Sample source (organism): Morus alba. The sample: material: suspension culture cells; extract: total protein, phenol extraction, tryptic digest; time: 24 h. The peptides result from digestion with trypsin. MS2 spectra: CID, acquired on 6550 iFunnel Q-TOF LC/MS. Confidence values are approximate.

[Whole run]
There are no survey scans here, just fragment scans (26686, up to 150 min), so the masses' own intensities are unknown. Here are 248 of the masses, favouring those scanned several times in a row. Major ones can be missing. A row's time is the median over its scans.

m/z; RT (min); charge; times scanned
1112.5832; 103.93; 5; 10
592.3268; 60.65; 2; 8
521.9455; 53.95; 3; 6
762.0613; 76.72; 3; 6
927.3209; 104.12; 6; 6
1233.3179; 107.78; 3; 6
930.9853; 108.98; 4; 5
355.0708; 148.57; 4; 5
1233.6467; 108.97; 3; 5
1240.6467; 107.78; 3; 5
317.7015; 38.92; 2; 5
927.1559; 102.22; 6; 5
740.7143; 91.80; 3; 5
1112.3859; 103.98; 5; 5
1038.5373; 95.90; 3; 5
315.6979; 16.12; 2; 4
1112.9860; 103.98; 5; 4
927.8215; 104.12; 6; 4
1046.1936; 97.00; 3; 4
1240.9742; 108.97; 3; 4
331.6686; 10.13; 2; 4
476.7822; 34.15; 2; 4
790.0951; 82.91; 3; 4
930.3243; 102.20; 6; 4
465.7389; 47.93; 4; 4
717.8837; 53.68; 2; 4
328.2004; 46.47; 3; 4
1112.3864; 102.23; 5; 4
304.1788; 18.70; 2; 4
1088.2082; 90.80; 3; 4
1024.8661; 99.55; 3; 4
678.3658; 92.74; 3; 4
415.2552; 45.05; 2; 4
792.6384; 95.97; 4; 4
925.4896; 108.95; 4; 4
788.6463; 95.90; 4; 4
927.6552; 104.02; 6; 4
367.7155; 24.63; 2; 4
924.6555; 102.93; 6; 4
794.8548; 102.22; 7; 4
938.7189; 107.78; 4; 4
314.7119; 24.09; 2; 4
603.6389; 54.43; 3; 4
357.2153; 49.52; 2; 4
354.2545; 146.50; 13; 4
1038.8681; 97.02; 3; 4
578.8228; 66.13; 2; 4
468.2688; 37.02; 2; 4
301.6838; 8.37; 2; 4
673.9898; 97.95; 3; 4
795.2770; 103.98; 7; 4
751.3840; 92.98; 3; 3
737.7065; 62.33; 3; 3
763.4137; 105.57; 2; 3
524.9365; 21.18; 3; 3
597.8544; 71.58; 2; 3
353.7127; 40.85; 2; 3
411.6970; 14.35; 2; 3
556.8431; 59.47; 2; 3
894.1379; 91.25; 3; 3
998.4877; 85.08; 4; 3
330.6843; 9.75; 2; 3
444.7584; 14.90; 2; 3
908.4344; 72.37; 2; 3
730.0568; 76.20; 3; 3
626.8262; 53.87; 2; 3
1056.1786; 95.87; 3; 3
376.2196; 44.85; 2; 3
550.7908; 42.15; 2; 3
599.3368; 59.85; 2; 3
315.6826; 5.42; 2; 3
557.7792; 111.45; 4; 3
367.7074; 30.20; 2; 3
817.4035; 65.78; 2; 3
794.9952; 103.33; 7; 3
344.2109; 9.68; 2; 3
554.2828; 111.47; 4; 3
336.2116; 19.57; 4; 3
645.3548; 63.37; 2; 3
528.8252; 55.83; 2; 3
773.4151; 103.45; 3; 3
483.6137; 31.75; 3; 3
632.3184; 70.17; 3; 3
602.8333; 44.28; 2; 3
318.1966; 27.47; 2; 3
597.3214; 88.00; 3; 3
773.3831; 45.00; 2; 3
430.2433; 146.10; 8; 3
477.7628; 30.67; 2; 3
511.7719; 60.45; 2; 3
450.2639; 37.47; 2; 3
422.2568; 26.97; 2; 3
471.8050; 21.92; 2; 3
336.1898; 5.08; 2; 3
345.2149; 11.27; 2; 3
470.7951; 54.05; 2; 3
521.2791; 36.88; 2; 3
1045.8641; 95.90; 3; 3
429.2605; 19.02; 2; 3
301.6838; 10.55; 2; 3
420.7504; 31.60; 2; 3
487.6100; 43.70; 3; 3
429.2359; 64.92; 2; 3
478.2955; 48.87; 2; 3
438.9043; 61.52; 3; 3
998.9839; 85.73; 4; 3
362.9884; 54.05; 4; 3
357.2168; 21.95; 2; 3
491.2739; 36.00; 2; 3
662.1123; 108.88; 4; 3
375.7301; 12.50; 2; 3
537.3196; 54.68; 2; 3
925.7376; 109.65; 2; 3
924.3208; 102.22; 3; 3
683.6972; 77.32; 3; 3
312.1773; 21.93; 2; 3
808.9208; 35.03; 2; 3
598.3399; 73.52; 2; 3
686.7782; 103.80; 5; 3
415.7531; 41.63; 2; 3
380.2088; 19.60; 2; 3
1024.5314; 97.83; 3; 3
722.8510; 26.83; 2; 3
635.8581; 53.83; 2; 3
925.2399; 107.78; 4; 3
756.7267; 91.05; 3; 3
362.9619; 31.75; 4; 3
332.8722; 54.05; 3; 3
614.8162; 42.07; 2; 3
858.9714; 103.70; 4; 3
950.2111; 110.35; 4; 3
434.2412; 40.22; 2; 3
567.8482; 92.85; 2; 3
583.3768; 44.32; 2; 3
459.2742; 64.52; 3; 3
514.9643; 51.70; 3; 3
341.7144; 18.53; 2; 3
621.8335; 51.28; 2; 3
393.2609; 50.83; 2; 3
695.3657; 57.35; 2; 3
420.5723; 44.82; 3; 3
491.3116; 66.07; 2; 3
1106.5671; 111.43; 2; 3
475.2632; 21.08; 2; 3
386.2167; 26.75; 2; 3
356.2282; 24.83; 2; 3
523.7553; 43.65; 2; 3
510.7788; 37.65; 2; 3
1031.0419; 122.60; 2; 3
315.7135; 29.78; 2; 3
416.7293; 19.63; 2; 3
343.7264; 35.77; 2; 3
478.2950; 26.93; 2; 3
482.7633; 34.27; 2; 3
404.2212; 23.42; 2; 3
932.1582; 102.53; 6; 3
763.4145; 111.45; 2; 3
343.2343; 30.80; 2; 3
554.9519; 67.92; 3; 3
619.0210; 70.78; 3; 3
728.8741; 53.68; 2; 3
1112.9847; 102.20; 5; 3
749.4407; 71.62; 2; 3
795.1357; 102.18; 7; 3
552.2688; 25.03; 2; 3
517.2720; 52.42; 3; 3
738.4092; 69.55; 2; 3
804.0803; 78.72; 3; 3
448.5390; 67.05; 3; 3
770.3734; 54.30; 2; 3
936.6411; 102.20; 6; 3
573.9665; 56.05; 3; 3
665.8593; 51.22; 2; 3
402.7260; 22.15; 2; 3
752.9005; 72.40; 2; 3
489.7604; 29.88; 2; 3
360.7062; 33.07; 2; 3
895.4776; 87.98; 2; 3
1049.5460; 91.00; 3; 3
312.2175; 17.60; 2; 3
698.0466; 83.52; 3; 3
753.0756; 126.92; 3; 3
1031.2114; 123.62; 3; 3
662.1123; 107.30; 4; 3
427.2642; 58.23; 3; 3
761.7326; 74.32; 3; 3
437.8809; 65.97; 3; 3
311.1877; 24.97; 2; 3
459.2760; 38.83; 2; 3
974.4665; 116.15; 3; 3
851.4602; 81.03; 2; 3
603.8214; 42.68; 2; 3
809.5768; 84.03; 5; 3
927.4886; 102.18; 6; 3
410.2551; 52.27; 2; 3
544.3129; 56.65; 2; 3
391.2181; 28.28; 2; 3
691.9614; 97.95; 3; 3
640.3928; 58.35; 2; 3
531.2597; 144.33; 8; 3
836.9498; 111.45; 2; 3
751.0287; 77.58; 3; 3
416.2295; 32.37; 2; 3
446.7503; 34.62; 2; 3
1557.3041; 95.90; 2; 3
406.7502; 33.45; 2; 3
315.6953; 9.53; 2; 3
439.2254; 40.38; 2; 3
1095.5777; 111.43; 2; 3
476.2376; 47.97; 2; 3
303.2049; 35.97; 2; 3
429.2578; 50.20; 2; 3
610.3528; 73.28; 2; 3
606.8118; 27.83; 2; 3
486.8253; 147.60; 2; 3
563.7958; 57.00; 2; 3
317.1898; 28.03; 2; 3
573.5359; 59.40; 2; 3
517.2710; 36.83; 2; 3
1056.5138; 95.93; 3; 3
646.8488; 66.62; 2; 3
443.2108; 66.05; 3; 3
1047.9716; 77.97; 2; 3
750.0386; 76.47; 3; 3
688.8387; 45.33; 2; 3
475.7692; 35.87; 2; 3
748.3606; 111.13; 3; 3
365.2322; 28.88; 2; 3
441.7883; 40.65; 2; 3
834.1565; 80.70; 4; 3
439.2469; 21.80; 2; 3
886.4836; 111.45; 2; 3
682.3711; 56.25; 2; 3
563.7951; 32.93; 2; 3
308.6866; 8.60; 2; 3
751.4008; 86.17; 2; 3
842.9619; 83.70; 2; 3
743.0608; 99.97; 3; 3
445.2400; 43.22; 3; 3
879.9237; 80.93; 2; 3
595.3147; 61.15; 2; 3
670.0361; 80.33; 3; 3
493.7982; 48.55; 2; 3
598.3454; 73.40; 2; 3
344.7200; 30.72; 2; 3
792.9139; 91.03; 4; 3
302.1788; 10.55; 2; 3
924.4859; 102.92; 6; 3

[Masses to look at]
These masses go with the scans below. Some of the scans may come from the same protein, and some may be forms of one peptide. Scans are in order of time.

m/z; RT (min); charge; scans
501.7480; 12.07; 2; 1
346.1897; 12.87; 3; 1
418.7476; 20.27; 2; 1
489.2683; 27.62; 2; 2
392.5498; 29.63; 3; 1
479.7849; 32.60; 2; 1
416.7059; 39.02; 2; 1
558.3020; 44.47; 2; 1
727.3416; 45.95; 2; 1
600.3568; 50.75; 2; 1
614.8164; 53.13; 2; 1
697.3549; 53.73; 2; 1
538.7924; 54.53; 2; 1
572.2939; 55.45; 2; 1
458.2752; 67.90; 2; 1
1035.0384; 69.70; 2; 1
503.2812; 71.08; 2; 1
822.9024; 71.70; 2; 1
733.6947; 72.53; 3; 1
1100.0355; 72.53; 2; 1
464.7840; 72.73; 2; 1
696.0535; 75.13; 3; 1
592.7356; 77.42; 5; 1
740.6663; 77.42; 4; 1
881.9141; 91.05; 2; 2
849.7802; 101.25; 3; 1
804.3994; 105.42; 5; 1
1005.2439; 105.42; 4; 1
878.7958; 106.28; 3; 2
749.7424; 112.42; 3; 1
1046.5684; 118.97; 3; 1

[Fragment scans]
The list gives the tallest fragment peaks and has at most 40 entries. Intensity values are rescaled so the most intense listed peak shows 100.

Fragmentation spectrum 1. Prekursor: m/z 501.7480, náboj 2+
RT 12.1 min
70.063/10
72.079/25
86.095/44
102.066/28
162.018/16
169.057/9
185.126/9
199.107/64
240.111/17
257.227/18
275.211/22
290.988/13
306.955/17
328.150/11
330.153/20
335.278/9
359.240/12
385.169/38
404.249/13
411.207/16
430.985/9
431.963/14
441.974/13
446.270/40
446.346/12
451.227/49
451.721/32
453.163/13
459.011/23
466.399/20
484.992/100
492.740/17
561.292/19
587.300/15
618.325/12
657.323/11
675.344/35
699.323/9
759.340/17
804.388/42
Shortlist:
1) TPEGGDSALR (99%)
Interpreted peaks: 70.063 immonium P | 86.095 immonium L/I | 199.107 b2 | 328.150 b3 | 359.240 y3 | 385.169 b4 | 446.270 y4 | 451.227 y9^2+ | 492.740 p-H2O^2+ | 561.292 y5 | 618.325 y6 | 657.323 y7-H2O | 675.344 y7 | 804.388 y8

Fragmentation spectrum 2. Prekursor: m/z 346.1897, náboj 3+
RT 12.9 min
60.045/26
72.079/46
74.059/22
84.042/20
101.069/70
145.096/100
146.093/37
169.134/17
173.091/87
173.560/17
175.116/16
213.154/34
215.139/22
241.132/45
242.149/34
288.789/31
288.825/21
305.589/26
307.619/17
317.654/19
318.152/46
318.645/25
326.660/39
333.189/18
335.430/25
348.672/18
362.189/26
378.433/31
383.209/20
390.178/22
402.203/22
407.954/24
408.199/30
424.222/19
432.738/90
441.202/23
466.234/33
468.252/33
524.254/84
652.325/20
Shortlist:
1) TAVLQPHDR (99%)
Interpreted peaks: 72.079 immonium V | 74.059 immonium T | 101.069 immonium Q | 145.096 a2 | 173.091 b2 | 175.116 y1 | 242.149 LQ internal | 288.825 y7^3+ | 317.654 y5-H2O^2+ | 318.152 y5-NH3^2+ | 326.660 y5^2+ | 383.209 y6^2+ | 424.222 y7-NH3^2+ | 432.738 y7^2+ | 468.252 y8^2+ | 524.254 y4 | 652.325 y5

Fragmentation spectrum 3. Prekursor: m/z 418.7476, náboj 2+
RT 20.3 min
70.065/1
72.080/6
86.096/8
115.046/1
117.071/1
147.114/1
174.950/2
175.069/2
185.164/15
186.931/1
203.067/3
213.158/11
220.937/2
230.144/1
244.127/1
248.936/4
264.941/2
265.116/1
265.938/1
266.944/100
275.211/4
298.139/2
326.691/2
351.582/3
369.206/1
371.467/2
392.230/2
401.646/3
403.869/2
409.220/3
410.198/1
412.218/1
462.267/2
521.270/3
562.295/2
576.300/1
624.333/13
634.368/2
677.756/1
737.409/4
Shortlist:
1) VISFDKK (80%)
2) anything else (20%)
Interpreted peaks: 72.080 immonium V | 86.096 immonium L/I | 147.114 y1 | 185.164 a2 | 213.158 b2 | 275.211 y2 | 369.206 y6^2+ | 562.295 b5 | 624.333 y5 | 737.409 y6

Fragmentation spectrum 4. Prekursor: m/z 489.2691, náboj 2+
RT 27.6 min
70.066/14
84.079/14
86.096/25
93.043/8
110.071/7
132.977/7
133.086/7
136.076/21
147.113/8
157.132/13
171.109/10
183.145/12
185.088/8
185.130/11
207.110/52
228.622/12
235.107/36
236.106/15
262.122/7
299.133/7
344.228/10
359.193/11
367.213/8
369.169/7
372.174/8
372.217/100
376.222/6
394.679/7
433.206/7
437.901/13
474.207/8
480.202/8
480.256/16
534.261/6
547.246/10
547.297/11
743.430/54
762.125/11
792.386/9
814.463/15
Shortlist:
1) YAPTTSPLK (98%)
Interpreted peaks: 70.066 immonium P | 86.096 immonium L/I | 136.076 immonium Y | 147.113 y1 | 207.110 a2 | 235.107 b2 | 372.217 y7^2+ | 433.206 b4 | 480.256 p-H2O^2+ | 534.261 b5 | 743.430 y7 | 814.463 y8

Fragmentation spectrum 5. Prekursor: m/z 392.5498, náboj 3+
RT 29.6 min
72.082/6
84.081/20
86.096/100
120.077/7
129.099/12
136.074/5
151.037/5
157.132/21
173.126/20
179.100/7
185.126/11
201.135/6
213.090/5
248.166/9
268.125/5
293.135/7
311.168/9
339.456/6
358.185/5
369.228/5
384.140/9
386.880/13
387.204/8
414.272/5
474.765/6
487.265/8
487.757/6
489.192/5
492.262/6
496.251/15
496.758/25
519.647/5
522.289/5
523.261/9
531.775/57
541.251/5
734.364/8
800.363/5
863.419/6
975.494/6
Shortlist:
1) LAKEPDEFVK (98%)
Interpreted peaks: 72.082 immonium V | 84.081 immonium K-NH3 | 86.096 immonium L/I | 120.077 immonium F | 157.132 a2 | 185.126 b2 | 386.880 p-NH3^3+ | 489.192 PDEF internal | 496.251 y8^2+ | 522.289 y4 | 523.261 y9-NH3^2+ | 531.775 y9^2+ | 734.364 y6 | 863.419 y7

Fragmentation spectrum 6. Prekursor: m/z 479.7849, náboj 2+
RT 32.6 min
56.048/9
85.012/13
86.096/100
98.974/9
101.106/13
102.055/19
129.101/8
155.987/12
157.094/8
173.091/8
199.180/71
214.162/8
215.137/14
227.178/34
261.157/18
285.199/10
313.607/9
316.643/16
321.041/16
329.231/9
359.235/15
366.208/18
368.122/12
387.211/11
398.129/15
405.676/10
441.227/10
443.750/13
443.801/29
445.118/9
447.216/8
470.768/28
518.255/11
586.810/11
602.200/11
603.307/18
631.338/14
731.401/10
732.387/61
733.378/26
Shortlist:
1) IITLAGENK (99%)
Interpreted peaks: 86.096 immonium L/I | 101.106 immonium K | 102.055 immonium E | 129.101 y1-H2O | 199.180 a2 | 215.137 IT internal | 227.178 b2 | 261.157 y2 | 447.216 y4 | 470.768 p-H2O^2+ | 518.255 y5 | 631.338 y6 | 732.387 y7

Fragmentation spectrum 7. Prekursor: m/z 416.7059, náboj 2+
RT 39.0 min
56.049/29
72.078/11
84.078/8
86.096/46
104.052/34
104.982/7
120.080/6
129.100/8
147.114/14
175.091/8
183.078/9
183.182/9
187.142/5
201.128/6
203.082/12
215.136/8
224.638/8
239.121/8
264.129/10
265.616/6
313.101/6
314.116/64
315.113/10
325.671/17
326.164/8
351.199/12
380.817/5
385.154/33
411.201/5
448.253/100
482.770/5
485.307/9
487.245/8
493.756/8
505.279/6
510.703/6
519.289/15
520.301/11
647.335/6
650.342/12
Shortlist:
1) [-17.0265]-QAMAPGFK (99%)
Interpreted peaks: 104.052 immonium M | 120.080 immonium F | 147.114 y1 | 183.078 b2 | 314.116 b3 | 325.671 y6^2+ | 351.199 y3 | 385.154 b4 | 448.253 y4 | 519.289 y5 | 650.342 y6

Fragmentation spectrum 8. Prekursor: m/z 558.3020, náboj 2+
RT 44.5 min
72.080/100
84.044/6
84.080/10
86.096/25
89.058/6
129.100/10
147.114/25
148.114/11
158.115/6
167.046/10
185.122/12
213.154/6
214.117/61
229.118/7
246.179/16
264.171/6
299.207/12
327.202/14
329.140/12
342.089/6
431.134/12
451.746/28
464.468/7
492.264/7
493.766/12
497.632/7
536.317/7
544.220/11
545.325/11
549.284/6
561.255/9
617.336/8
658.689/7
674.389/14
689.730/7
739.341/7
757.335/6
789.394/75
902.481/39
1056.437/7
Shortlist:
1) GGVIDEDALVK (99%)
Interpreted peaks: 72.080 immonium V | 84.044 immonium E-H2O | 84.080 immonium K-NH3 | 86.096 immonium L/I | 129.100 y1-H2O | 147.114 y1 | 214.117 b3 | 229.118 ID internal | 246.179 y2 | 299.207 a4 | 327.202 b4 | 451.746 y8^2+ | 492.264 y9-H2O^2+ | 545.325 y5 | 757.335 b8 | 789.394 y7 | 902.481 y8

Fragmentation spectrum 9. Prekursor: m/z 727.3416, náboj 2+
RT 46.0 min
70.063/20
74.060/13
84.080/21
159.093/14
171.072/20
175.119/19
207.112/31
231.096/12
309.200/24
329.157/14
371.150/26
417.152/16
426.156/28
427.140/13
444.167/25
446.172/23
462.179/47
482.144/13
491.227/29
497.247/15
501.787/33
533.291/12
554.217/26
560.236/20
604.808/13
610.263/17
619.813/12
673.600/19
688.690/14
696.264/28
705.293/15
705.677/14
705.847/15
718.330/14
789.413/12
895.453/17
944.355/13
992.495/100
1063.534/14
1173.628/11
Shortlist:
1) TDSSAPSVVC[+57.0215]GAFR (90%)
Interpreted peaks: 70.063 immonium P | 74.060 a1 | 175.119 y1 | 444.167 b5-H2O | 462.179 b5 | 718.330 p-H2O^2+ | 895.453 y8 | 992.495 y9 | 1063.534 y10

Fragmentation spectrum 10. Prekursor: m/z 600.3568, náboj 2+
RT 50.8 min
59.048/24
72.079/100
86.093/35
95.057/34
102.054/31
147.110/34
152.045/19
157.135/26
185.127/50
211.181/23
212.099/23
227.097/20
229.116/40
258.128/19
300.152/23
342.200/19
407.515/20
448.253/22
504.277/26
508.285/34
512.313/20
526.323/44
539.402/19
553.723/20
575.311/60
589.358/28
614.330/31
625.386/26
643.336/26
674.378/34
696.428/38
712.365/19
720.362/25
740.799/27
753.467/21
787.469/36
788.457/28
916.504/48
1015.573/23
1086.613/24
Shortlist:
1) LAVQ[+0.9840]LVAGGSGVK (99%)
Interpreted peaks: 72.079 immonium V | 86.093 immonium L/I | 147.110 y1 | 157.135 a2 | 185.127 b2 | 229.116 VQ[+0.9840] internal | 300.152 AVQ[+0.9840] internal | 342.200 VQ[+0.9840]L internal | 504.277 y6 | 508.285 y11^2+ | 526.323 b5 | 575.311 y7 | 625.386 b6 | 674.378 y8 | 696.428 b7 | 787.469 y9 | 916.504 y10 | 1015.573 y11 | 1086.613 y12

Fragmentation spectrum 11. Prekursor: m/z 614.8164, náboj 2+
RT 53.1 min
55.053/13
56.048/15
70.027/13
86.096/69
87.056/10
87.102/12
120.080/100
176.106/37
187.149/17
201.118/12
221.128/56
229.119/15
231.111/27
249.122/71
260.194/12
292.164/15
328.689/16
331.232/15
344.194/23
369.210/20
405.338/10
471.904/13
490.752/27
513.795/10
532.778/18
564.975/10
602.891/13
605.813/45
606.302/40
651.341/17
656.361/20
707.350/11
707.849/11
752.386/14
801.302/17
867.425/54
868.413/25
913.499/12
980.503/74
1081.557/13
Shortlist: none found

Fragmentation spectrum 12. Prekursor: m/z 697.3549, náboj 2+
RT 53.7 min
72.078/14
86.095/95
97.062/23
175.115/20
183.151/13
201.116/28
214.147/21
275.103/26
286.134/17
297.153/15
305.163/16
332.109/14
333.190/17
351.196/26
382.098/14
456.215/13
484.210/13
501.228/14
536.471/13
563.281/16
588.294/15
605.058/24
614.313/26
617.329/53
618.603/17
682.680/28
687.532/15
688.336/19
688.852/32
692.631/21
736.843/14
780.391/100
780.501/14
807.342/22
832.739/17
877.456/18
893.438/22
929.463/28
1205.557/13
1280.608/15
Shortlist:
1) LGDTNLYAEIER (90%)
Interpreted peaks: 86.095 immonium L/I | 286.134 b3 | 484.210 b5-NH3 | 501.228 b5 | 614.313 b6 | 617.329 y5 | 688.336 p-H2O^2+ | 780.391 y6 | 1205.557 y10-H2O | 1280.608 y11

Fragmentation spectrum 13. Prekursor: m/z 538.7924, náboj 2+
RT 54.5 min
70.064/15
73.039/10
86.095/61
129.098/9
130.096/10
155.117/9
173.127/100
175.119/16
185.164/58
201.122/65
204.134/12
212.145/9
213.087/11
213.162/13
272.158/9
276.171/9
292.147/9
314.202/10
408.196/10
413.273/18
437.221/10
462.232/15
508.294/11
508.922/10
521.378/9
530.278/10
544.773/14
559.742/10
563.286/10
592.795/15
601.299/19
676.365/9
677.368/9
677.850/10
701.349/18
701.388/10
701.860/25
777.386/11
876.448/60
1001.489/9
Shortlist:
1) TVAELMDIGK (90%)
Interpreted peaks: 86.095 immonium L/I | 173.127 a2 | 201.122 b2 | 204.134 y2 | 272.158 b3 | 530.278 p-NH3^2+ | 563.286 y5 | 676.365 y6 | 876.448 y8

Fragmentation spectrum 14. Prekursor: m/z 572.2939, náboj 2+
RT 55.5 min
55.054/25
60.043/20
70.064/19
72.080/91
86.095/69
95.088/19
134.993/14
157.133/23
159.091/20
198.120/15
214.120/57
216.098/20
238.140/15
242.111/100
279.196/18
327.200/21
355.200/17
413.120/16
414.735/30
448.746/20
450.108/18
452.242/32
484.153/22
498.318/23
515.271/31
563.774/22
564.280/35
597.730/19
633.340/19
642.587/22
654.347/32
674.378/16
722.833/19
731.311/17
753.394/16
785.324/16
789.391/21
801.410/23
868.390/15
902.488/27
Shortlist: no reliable match

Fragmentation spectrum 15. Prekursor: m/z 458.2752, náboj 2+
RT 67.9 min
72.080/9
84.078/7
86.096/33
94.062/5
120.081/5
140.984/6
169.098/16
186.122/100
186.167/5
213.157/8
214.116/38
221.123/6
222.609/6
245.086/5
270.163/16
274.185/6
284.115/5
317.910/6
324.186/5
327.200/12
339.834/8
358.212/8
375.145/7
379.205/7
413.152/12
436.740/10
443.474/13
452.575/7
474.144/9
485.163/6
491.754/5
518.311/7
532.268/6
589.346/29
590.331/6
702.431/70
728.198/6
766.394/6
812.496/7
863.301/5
Shortlist:
1) NVLAMLVR (95%)
Interpreted peaks: 72.080 immonium V | 86.096 immonium L/I | 186.122 a2 | 213.157 VL internal | 214.116 b2 | 274.185 y2 | 327.200 b3 | 518.311 y4 | 589.346 y5 | 702.431 y6

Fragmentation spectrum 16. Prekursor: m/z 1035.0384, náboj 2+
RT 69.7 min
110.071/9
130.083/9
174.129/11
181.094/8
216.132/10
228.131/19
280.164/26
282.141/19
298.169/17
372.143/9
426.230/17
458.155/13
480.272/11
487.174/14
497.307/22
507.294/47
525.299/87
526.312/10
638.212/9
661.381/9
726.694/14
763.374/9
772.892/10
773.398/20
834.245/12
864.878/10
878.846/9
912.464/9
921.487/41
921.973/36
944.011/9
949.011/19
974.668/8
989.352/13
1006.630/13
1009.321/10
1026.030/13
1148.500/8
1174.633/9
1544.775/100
Shortlist:
1) AGVPTVPGSEGLLQSTEEAVK (90%)
Interpreted peaks: 130.083 y1-NH3 | 228.131 b3 | 426.230 b5 | 497.307 a6 | 507.294 b6-H2O | 525.299 b6 | 763.374 y7 | 772.892 y15^2+ | 912.464 y18-H2O^2+ | 921.487 y18^2+ | 1026.030 p-H2O^2+ | 1174.633 y11 | 1544.775 y15

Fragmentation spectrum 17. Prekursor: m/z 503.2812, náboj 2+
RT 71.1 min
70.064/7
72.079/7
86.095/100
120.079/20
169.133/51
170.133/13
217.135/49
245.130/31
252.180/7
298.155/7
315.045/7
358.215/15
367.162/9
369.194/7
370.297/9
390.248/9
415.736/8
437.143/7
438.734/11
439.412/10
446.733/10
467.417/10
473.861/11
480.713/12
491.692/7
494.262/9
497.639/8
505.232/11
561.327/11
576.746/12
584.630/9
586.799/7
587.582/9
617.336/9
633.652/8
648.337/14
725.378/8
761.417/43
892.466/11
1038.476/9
Shortlist:
1) LMIDSLWK (80%)
2) anything else (20%)
Interpreted peaks: 86.095 immonium L/I | 217.135 a2 | 245.130 b2 | 358.215 b3 | 446.733 y7^2+ | 494.262 p-H2O^2+ | 648.337 y5 | 761.417 y6 | 892.466 y7

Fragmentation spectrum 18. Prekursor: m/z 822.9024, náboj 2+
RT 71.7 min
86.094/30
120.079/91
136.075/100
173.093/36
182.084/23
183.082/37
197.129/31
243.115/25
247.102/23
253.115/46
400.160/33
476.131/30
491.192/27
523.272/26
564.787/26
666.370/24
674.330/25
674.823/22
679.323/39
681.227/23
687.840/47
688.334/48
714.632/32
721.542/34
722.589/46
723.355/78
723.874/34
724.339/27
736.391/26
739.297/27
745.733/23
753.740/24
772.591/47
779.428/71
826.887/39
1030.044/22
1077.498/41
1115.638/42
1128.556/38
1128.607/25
Shortlist:
1) IPVGGNLQSFDYTAY (65%)
2) anything else (35%)
Interpreted peaks: 86.094 immonium L/I | 120.079 immonium F | 136.075 immonium Y | 182.084 y1 | 253.115 y2 | 779.428 b8 | 1128.556 b11

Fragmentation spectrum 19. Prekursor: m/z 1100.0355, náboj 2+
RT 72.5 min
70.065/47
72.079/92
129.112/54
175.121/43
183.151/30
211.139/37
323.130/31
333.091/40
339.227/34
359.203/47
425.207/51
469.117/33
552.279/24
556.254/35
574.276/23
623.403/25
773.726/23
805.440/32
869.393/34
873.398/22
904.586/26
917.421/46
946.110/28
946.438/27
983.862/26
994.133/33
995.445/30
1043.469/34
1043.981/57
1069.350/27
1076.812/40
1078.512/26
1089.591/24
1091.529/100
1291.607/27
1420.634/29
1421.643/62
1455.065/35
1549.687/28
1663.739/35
Shortlist:
1) IPVGGNLQSFDYTAYFHNR (60%)
2) anything else (40%)
Interpreted peaks: 70.065 immonium P | 72.079 immonium V | 129.112 immonium R | 175.121 y1 | 183.151 a2 | 556.254 y4-NH3 | 1091.529 p-NH3^2+ | 1291.607 b12 | 1420.634 y11

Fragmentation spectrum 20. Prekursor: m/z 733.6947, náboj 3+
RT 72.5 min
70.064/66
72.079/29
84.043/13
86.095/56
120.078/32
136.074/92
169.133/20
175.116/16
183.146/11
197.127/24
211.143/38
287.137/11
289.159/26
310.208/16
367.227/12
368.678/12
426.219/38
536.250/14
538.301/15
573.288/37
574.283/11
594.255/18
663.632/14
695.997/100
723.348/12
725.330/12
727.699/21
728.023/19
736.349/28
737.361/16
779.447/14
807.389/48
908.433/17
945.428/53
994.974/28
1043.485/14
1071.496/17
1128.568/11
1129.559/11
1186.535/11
Shortlist:
1) IPVGGNLQSFDYTAYFHNR (99%)
Interpreted peaks: 70.064 immonium P | 72.079 immonium V | 84.043 immonium Q-NH3 | 86.095 immonium L/I | 120.078 immonium F | 136.074 immonium Y | 169.133 PV-CO internal | 175.116 y1 | 183.146 a2 | 197.127 PV internal | 211.143 b2 | 289.159 y2 | 310.208 b3 | 367.227 b4 | 368.678 y5^2+ | 426.219 y3 | 536.250 y8^2+ | 538.301 b6 | 573.288 y4 | 695.997 y18^3+ | 727.699 p-H2O^3+ | 728.023 p-NH3^3+ | 736.349 y5 | 779.447 b8 | 807.389 y6 | 908.433 y7 | 945.428 y16^2+ | 994.974 y17^2+ | 1043.485 y18^2+ | 1071.496 y8 | 1128.568 b11 | 1186.535 y9

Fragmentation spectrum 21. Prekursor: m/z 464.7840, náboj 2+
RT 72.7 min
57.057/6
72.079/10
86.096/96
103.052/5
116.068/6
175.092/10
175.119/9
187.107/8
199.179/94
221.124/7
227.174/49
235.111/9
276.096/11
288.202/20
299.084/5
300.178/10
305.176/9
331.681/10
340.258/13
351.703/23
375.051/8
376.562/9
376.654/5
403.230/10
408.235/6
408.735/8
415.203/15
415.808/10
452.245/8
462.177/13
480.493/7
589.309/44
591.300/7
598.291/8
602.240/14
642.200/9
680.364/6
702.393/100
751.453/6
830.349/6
Shortlist:
1) LIIWDLR (50%)
2) LLLWDLR (50%)
Interpreted peaks, taking the likeliest candidate: 86.096 immonium L/I | 175.119 y1 | 199.179 a2 | 227.174 b2 | 288.202 y2 | 340.258 b3 | 351.703 y5^2+ | 403.230 y3 | 408.235 y6^2+ | 589.309 y4 | 702.393 y5

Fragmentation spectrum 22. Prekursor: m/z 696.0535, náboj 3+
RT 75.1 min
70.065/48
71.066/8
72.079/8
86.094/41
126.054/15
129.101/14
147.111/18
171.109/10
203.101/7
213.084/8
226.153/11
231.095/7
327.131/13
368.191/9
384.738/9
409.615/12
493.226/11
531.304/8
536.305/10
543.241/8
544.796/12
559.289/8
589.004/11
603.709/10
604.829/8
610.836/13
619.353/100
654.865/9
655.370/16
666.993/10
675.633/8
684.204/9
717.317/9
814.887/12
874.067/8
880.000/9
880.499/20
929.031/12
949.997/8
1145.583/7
Shortlist:
1) ETPPELVLPDNILPDKAPK (90%)
Interpreted peaks: 70.065 immonium P | 72.079 immonium V | 86.094 immonium L/I | 129.101 y1-H2O | 147.111 y1 | 203.101 a2 | 213.084 b2-H2O | 226.153 y2-H2O | 231.095 b2 | 536.305 PPELV internal | 619.353 y17^3+ | 655.370 y6 | 880.000 y16^2+

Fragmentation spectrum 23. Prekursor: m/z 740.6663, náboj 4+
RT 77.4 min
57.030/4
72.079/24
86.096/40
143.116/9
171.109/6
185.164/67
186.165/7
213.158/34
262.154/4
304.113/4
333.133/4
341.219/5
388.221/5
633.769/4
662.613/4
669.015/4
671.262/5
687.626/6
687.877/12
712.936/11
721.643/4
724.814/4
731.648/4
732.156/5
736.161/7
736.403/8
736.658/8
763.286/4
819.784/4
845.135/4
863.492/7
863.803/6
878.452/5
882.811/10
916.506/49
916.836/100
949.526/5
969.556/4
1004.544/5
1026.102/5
Shortlist:
1) LVTGGTENHLVLWDLRPLGLTGNKVEK (90%)
Interpreted peaks: 72.079 immonium V | 86.096 immonium L/I | 185.164 a2 | 213.158 b2 | 388.221 y7^2+ | 687.626 y25^4+ | 687.877 y25^4+ iso1 | 712.936 y13^2+ | 736.161 p-H2O^4+ | 736.403 p-NH3^4+ | 736.658 p-NH3^4+ iso1 | 819.784 b23^3+ | 863.492 y15^2+ | 863.803 y23^3+ | 882.811 y24^3+ | 916.506 y25^3+ | 916.836 y25^3+ iso1 | 949.526 y26^3+ | 969.556 y17^2+ | 1026.102 y18^2+

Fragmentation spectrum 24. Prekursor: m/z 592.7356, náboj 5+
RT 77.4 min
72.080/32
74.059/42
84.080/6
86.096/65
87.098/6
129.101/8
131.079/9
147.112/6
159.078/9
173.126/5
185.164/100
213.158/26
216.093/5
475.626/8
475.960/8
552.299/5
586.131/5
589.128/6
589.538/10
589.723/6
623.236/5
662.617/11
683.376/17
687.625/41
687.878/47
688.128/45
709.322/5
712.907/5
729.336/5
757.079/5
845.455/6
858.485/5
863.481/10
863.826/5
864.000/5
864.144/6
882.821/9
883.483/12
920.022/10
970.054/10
Same neutral mass as scan 23, in a different charge state and at about the same time. Shared peaks include that scan's b2, y15^2+ and y24^3+.
Shortlist:
1) LVTGGTENHLVLWDLRPLGLTGNKVEK (90%)
Interpreted peaks: 72.080 immonium V | 74.059 y1^2+ | 84.080 immonium K-NH3 | 86.096 immonium L/I | 87.098 immonium L/I iso1 | 129.101 y1-H2O | 147.112 y1 | 185.164 a2 | 213.158 b2 | 475.626 y13^3+ | 475.960 y13^3+ iso1 | 552.299 b11-H2O^2+ | 589.128 p-H2O^5+ | 863.481 y15^2+ | 863.826 y23^3+ | 882.821 y24^3+ | 920.022 y16^2+

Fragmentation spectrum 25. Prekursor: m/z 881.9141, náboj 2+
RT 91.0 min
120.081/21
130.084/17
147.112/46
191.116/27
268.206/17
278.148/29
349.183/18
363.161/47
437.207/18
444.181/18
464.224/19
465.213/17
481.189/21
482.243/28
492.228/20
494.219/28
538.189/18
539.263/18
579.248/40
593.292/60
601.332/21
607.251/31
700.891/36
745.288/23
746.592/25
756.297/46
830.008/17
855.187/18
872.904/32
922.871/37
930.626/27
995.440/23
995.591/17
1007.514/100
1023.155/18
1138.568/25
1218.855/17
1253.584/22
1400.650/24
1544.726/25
Shortlist:
1) FAGSFDMPGFLVSEMK (99%)
Interpreted peaks: 120.081 immonium F | 130.084 y1-NH3 | 147.112 y1 | 191.116 a2 | 278.148 y2 | 363.161 b4 | 492.228 b5-H2O | 494.219 y4 | 593.292 y5 | 601.332 PGFLVS internal | 607.251 b6-H2O | 756.297 b7 | 872.904 p-H2O^2+ | 1007.514 y9 | 1138.568 y10 | 1253.584 y11 | 1400.650 y12

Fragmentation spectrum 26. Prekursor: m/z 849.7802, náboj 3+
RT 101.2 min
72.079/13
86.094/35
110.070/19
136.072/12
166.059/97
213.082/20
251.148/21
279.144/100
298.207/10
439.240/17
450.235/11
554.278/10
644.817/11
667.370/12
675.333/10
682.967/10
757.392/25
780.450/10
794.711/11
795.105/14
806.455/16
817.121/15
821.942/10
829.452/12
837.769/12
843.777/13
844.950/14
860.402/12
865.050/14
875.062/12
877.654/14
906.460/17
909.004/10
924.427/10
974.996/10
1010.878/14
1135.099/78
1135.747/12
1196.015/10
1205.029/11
Shortlist: unknown

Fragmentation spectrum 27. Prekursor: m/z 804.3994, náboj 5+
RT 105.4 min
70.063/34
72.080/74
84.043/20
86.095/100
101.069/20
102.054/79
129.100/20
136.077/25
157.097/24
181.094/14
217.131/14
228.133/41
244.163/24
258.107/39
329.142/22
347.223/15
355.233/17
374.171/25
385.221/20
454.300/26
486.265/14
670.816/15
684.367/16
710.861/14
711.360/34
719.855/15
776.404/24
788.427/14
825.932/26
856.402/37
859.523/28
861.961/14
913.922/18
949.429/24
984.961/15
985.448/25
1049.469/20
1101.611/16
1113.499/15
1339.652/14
Shortlist:
1) VGALLLC[+57.0215]DMAHISGLVAAQEAADPFEYC[+57.0215]DIVTTTTHK (90%)
Interpreted peaks: 70.063 immonium P | 72.080 immonium V | 84.043 immonium E-H2O | 86.095 immonium L/I | 101.069 immonium Q | 102.054 immonium E | 129.100 a2 | 136.077 immonium Y | 157.097 b2 | 228.133 b3 | 258.107 QE internal | 329.142 AQE internal | 355.233 GALL internal | 374.171 PFE internal | 385.221 y3 | 454.300 b5 | 486.265 y4 | 710.861 b14-H2O^2+ | 719.855 b14^2+ | 776.404 b15^2+ | 825.932 b16^2+ | 856.402 y14^2+ | 913.922 y15^2+ | 949.429 y16^2+ | 984.961 y17^2+ | 1049.469 y18^2+ | 1113.499 y19^2+

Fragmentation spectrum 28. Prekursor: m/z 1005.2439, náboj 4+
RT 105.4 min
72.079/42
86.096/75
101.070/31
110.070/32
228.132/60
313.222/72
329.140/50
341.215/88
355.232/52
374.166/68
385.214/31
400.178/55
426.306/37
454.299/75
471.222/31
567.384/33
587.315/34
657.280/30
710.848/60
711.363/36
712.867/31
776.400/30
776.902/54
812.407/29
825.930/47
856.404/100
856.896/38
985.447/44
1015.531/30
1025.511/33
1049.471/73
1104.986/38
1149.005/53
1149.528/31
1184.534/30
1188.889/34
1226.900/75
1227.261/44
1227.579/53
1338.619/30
Same neutral mass as scan 27, at another charge and at about the same time. The peaks in common include that scan's b3, b5, b15^2+, b16^2+, y3, y14^2+ and y18^2+.
Shortlist:
1) VGALLLC[+57.0215]DMAHISGLVAAQEAADPFEYC[+57.0215]DIVTTTTHK (90%)
Interpreted peaks: 72.079 immonium V | 86.096 immonium L/I | 101.070 immonium Q | 110.070 immonium H | 228.132 b3 | 313.222 a4 | 341.215 b4 | 355.232 GALL internal | 374.166 PFE internal | 385.214 y3 | 400.178 AAQE internal | 426.306 a5 | 454.299 b5 | 567.384 b6 | 587.315 y5 | 710.848 b14-H2O^2+ | 776.400 b15^2+ | 776.902 b15^2+ iso1 | 825.930 b16^2+ | 856.404 y14^2+ | 1015.531 y9 | 1025.511 b20^2+ | 1049.471 y18^2+ | 1104.986 y19-NH3^2+ | 1149.005 y20^2+ | 1184.534 y21^2+ | 1188.889 y32^3+ | 1338.619 y11

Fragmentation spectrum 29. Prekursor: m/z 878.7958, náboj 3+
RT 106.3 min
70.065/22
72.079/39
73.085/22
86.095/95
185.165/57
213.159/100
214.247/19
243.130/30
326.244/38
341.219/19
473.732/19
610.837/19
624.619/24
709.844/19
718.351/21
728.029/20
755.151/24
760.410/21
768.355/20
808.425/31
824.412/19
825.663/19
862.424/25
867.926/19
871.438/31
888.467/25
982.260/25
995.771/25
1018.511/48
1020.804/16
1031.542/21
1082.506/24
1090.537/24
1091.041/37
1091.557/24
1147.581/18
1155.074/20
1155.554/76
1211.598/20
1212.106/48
Shortlist:
1) VILEGSPESPLDFIQVQIANVESK + a sodium ion in place of a proton (+21.982 Da) (site open) (40%)
2) anything else (60%)
Interpreted peaks: 70.065 immonium P | 72.079 immonium V | 86.095 immonium L/I | 185.165 a2 | 213.159 b2 | 243.130 LE internal | 326.244 b3 | 760.410 y7 | 871.438 y8-NH3 | 888.467 y8 | 1018.511 y18^2+ | 1090.537 y20^2+ | 1091.041 y20^2+ iso1 | 1155.074 y21^2+ | 1211.598 y22^2+ | 1212.106 y22^2+ iso1

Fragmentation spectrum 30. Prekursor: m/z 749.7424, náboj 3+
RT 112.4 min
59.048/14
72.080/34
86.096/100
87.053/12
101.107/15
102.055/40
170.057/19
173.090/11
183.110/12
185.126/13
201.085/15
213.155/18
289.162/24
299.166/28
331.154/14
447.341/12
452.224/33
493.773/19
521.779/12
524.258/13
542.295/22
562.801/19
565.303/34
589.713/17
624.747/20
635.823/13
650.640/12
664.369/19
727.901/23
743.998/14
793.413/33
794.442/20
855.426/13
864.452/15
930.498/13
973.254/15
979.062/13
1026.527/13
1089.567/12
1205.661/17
Shortlist:
1) LANLFNQAGIVEIAEVIYNR (90%)
Interpreted peaks: 72.080 immonium V | 86.096 immonium L/I | 102.055 immonium E | 173.090 AE-CO internal | 185.126 b2 | 201.085 AE internal | 289.162 y2 | 299.166 b3 | 452.224 y3 | 542.295 b5-NH3 | 565.303 y4 | 664.369 y5 | 793.413 y6 | 855.426 b8-NH3 | 864.452 y7 | 1089.567 y9-NH3 | 1205.661 y10

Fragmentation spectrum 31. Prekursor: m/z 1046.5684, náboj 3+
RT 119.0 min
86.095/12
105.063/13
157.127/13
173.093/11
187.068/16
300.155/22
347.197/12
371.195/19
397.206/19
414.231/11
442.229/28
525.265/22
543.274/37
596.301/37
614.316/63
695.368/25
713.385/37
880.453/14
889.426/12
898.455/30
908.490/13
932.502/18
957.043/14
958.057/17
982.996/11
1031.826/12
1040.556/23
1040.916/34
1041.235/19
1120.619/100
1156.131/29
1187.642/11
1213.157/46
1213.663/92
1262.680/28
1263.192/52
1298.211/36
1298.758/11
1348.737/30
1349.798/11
Shortlist:
1) GELAATAVNAPMVPAEVLTELKPFVELAEK (90%)
Interpreted peaks: 86.095 immonium L/I | 173.093 AT internal | 187.068 b2 | 300.155 b3 | 347.197 y3 | 371.195 b4 | 397.206 VPAE internal | 442.229 b5 | 525.265 b6-H2O | 543.274 b6 | 596.301 b7-H2O | 614.316 b7 | 695.368 b8-H2O | 713.385 b8 | 880.453 b10-H2O | 898.455 b10 | 932.502 y8 | 957.043 y17^2+ | 1040.556 p-H2O^3+ | 1120.619 y20^2+ | 1156.131 y21^2+ | 1213.157 y22^2+ | 1213.663 y22^2+ iso1 | 1262.680 y23^2+ | 1263.192 y23^2+ iso1 | 1298.211 y24^2+ | 1348.737 y25^2+

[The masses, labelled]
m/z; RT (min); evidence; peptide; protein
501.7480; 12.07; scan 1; TPEGGDSALR; Protein vip1 (W9RDT5)
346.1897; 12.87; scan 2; TAVLQPHDR; Serine hydroxymethyltransferase (W9RUJ2)
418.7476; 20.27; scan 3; VISFDKK (uncertain); Protein vip1 (W9RDT5), if the peptide is right
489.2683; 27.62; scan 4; YAPTTSPLK; Glutathione peroxidase (W9RT74)
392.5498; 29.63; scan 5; LAKEPDEFVK; Biotin carboxylase (W9RVM8)
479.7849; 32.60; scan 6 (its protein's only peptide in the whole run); IITLAGENK; Uncharacterized protein (W9RNX6) (rests on one peptide)
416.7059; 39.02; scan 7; [-17.0265]-QAMAPGFK; Serine hydroxymethyltransferase (W9RUJ2)
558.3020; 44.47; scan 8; GGVIDEDALVK; D-3-phosphoglycerate dehydrogenase (W9RY65)
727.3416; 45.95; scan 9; TDSSAPSVVC[+57.0215]GAFR; Ribonuclease 3 (W9S4W8)
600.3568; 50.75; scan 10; LAVQ[+0.9840]LVAGGSGVK; D-3-phosphoglycerate dehydrogenase (W9RY65)
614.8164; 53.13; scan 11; unknown; -
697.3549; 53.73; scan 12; LGDTNLYAEIER; urease (W9RK76)
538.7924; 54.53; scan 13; TVAELMDIGK; urease (W9RK76)
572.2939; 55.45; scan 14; unknown; -
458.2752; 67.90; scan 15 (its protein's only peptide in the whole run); NVLAMLVR; PMK (rests on one peptide)
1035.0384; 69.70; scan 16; AGVPTVPGSEGLLQSTEEAVK; Biotin carboxylase (W9RVM8)
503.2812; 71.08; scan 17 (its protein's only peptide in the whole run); LMIDSLWK (uncertain); Chaperone protein dnaJ 10 (W9RIW9), if the peptide is right (rests on one peptide)
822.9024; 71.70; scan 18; IPVGGNLQSFDYTAY (uncertain); Polygalacturonase inhibitor (W9SID6), if the peptide is right
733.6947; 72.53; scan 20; IPVGGNLQSFDYTAYFHNR; Polygalacturonase inhibitor (W9SID6)
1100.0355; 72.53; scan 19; IPVGGNLQSFDYTAYFHNR (uncertain); Polygalacturonase inhibitor (W9SID6), if the peptide is right
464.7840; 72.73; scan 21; LIIWDLR (I or L uncertain); a variant or close relative of Serine hydroxymethyltransferase (W9RUJ2)
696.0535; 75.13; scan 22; ETPPELVLPDNILPDKAPK; Gamma carbonic anhydrase 1 (W9RQB8)
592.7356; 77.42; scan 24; LVTGGTENHLVLWDLRPLGLTGNKVEK; Serine hydroxymethyltransferase (W9RUJ2)
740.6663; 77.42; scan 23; LVTGGTENHLVLWDLRPLGLTGNKVEK; Serine hydroxymethyltransferase (W9RUJ2)
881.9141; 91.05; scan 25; FAGSFDMPGFLVSEMK; Serine hydroxymethyltransferase (W9RUJ2)
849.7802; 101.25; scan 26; unknown; -
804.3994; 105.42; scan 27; VGALLLC[+57.0215]DMAHISGLVAAQEAADPFEYC[+57.0215]DIVTTTTHK; Serine hydroxymethyltransferase (W9RUJ2)
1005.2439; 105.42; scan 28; VGALLLC[+57.0215]DMAHISGLVAAQEAADPFEYC[+57.0215]DIVTTTTHK; Serine hydroxymethyltransferase (W9RUJ2)
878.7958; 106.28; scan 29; VILEGSPESPLDFIQVQIANVESK, carrying a sodium ion in place of a proton (+21.982 Da) at an undetermined site (only a guess); D-3-phosphoglycerate dehydrogenase (W9RY65), if the peptide is right
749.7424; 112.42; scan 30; LANLFNQAGIVEIAEVIYNR; 31 kDa ribonucleoprotein (W9SGL6)
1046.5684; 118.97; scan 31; GELAATAVNAPMVPAEVLTELKPFVELAEK; D-3-phosphoglycerate dehydrogenase (W9RY65)

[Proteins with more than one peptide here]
- Scans 2, 7, 21, 23, 24, 25, 27 and 28: 6 peptides of Serine hydroxymethyltransferase (L484_026837, W9RUJ2, Morus notabilis) or of its close relatives.
- Scans 5 and 16: 2 peptides of Biotin carboxylase (L484_008219, W9RVM8, Morus notabilis). These scans cover residues 192-212 and 236-245 of its 534 residues.
- Scans 8, 10 and 31: 3 peptides of D-3-phosphoglycerate dehydrogenase (L484_027470, W9RY65, Morus notabilis). These scans cover residues 109-119, 182-211 and 215-227 of its 420 residues. Scan 29 may belong here too.
- Scans 12 and 13: 2 peptides of urease (L484_006750, W9RK76, Morus notabilis). These scans cover residues 53-62 and 302-313 of its 872 residues.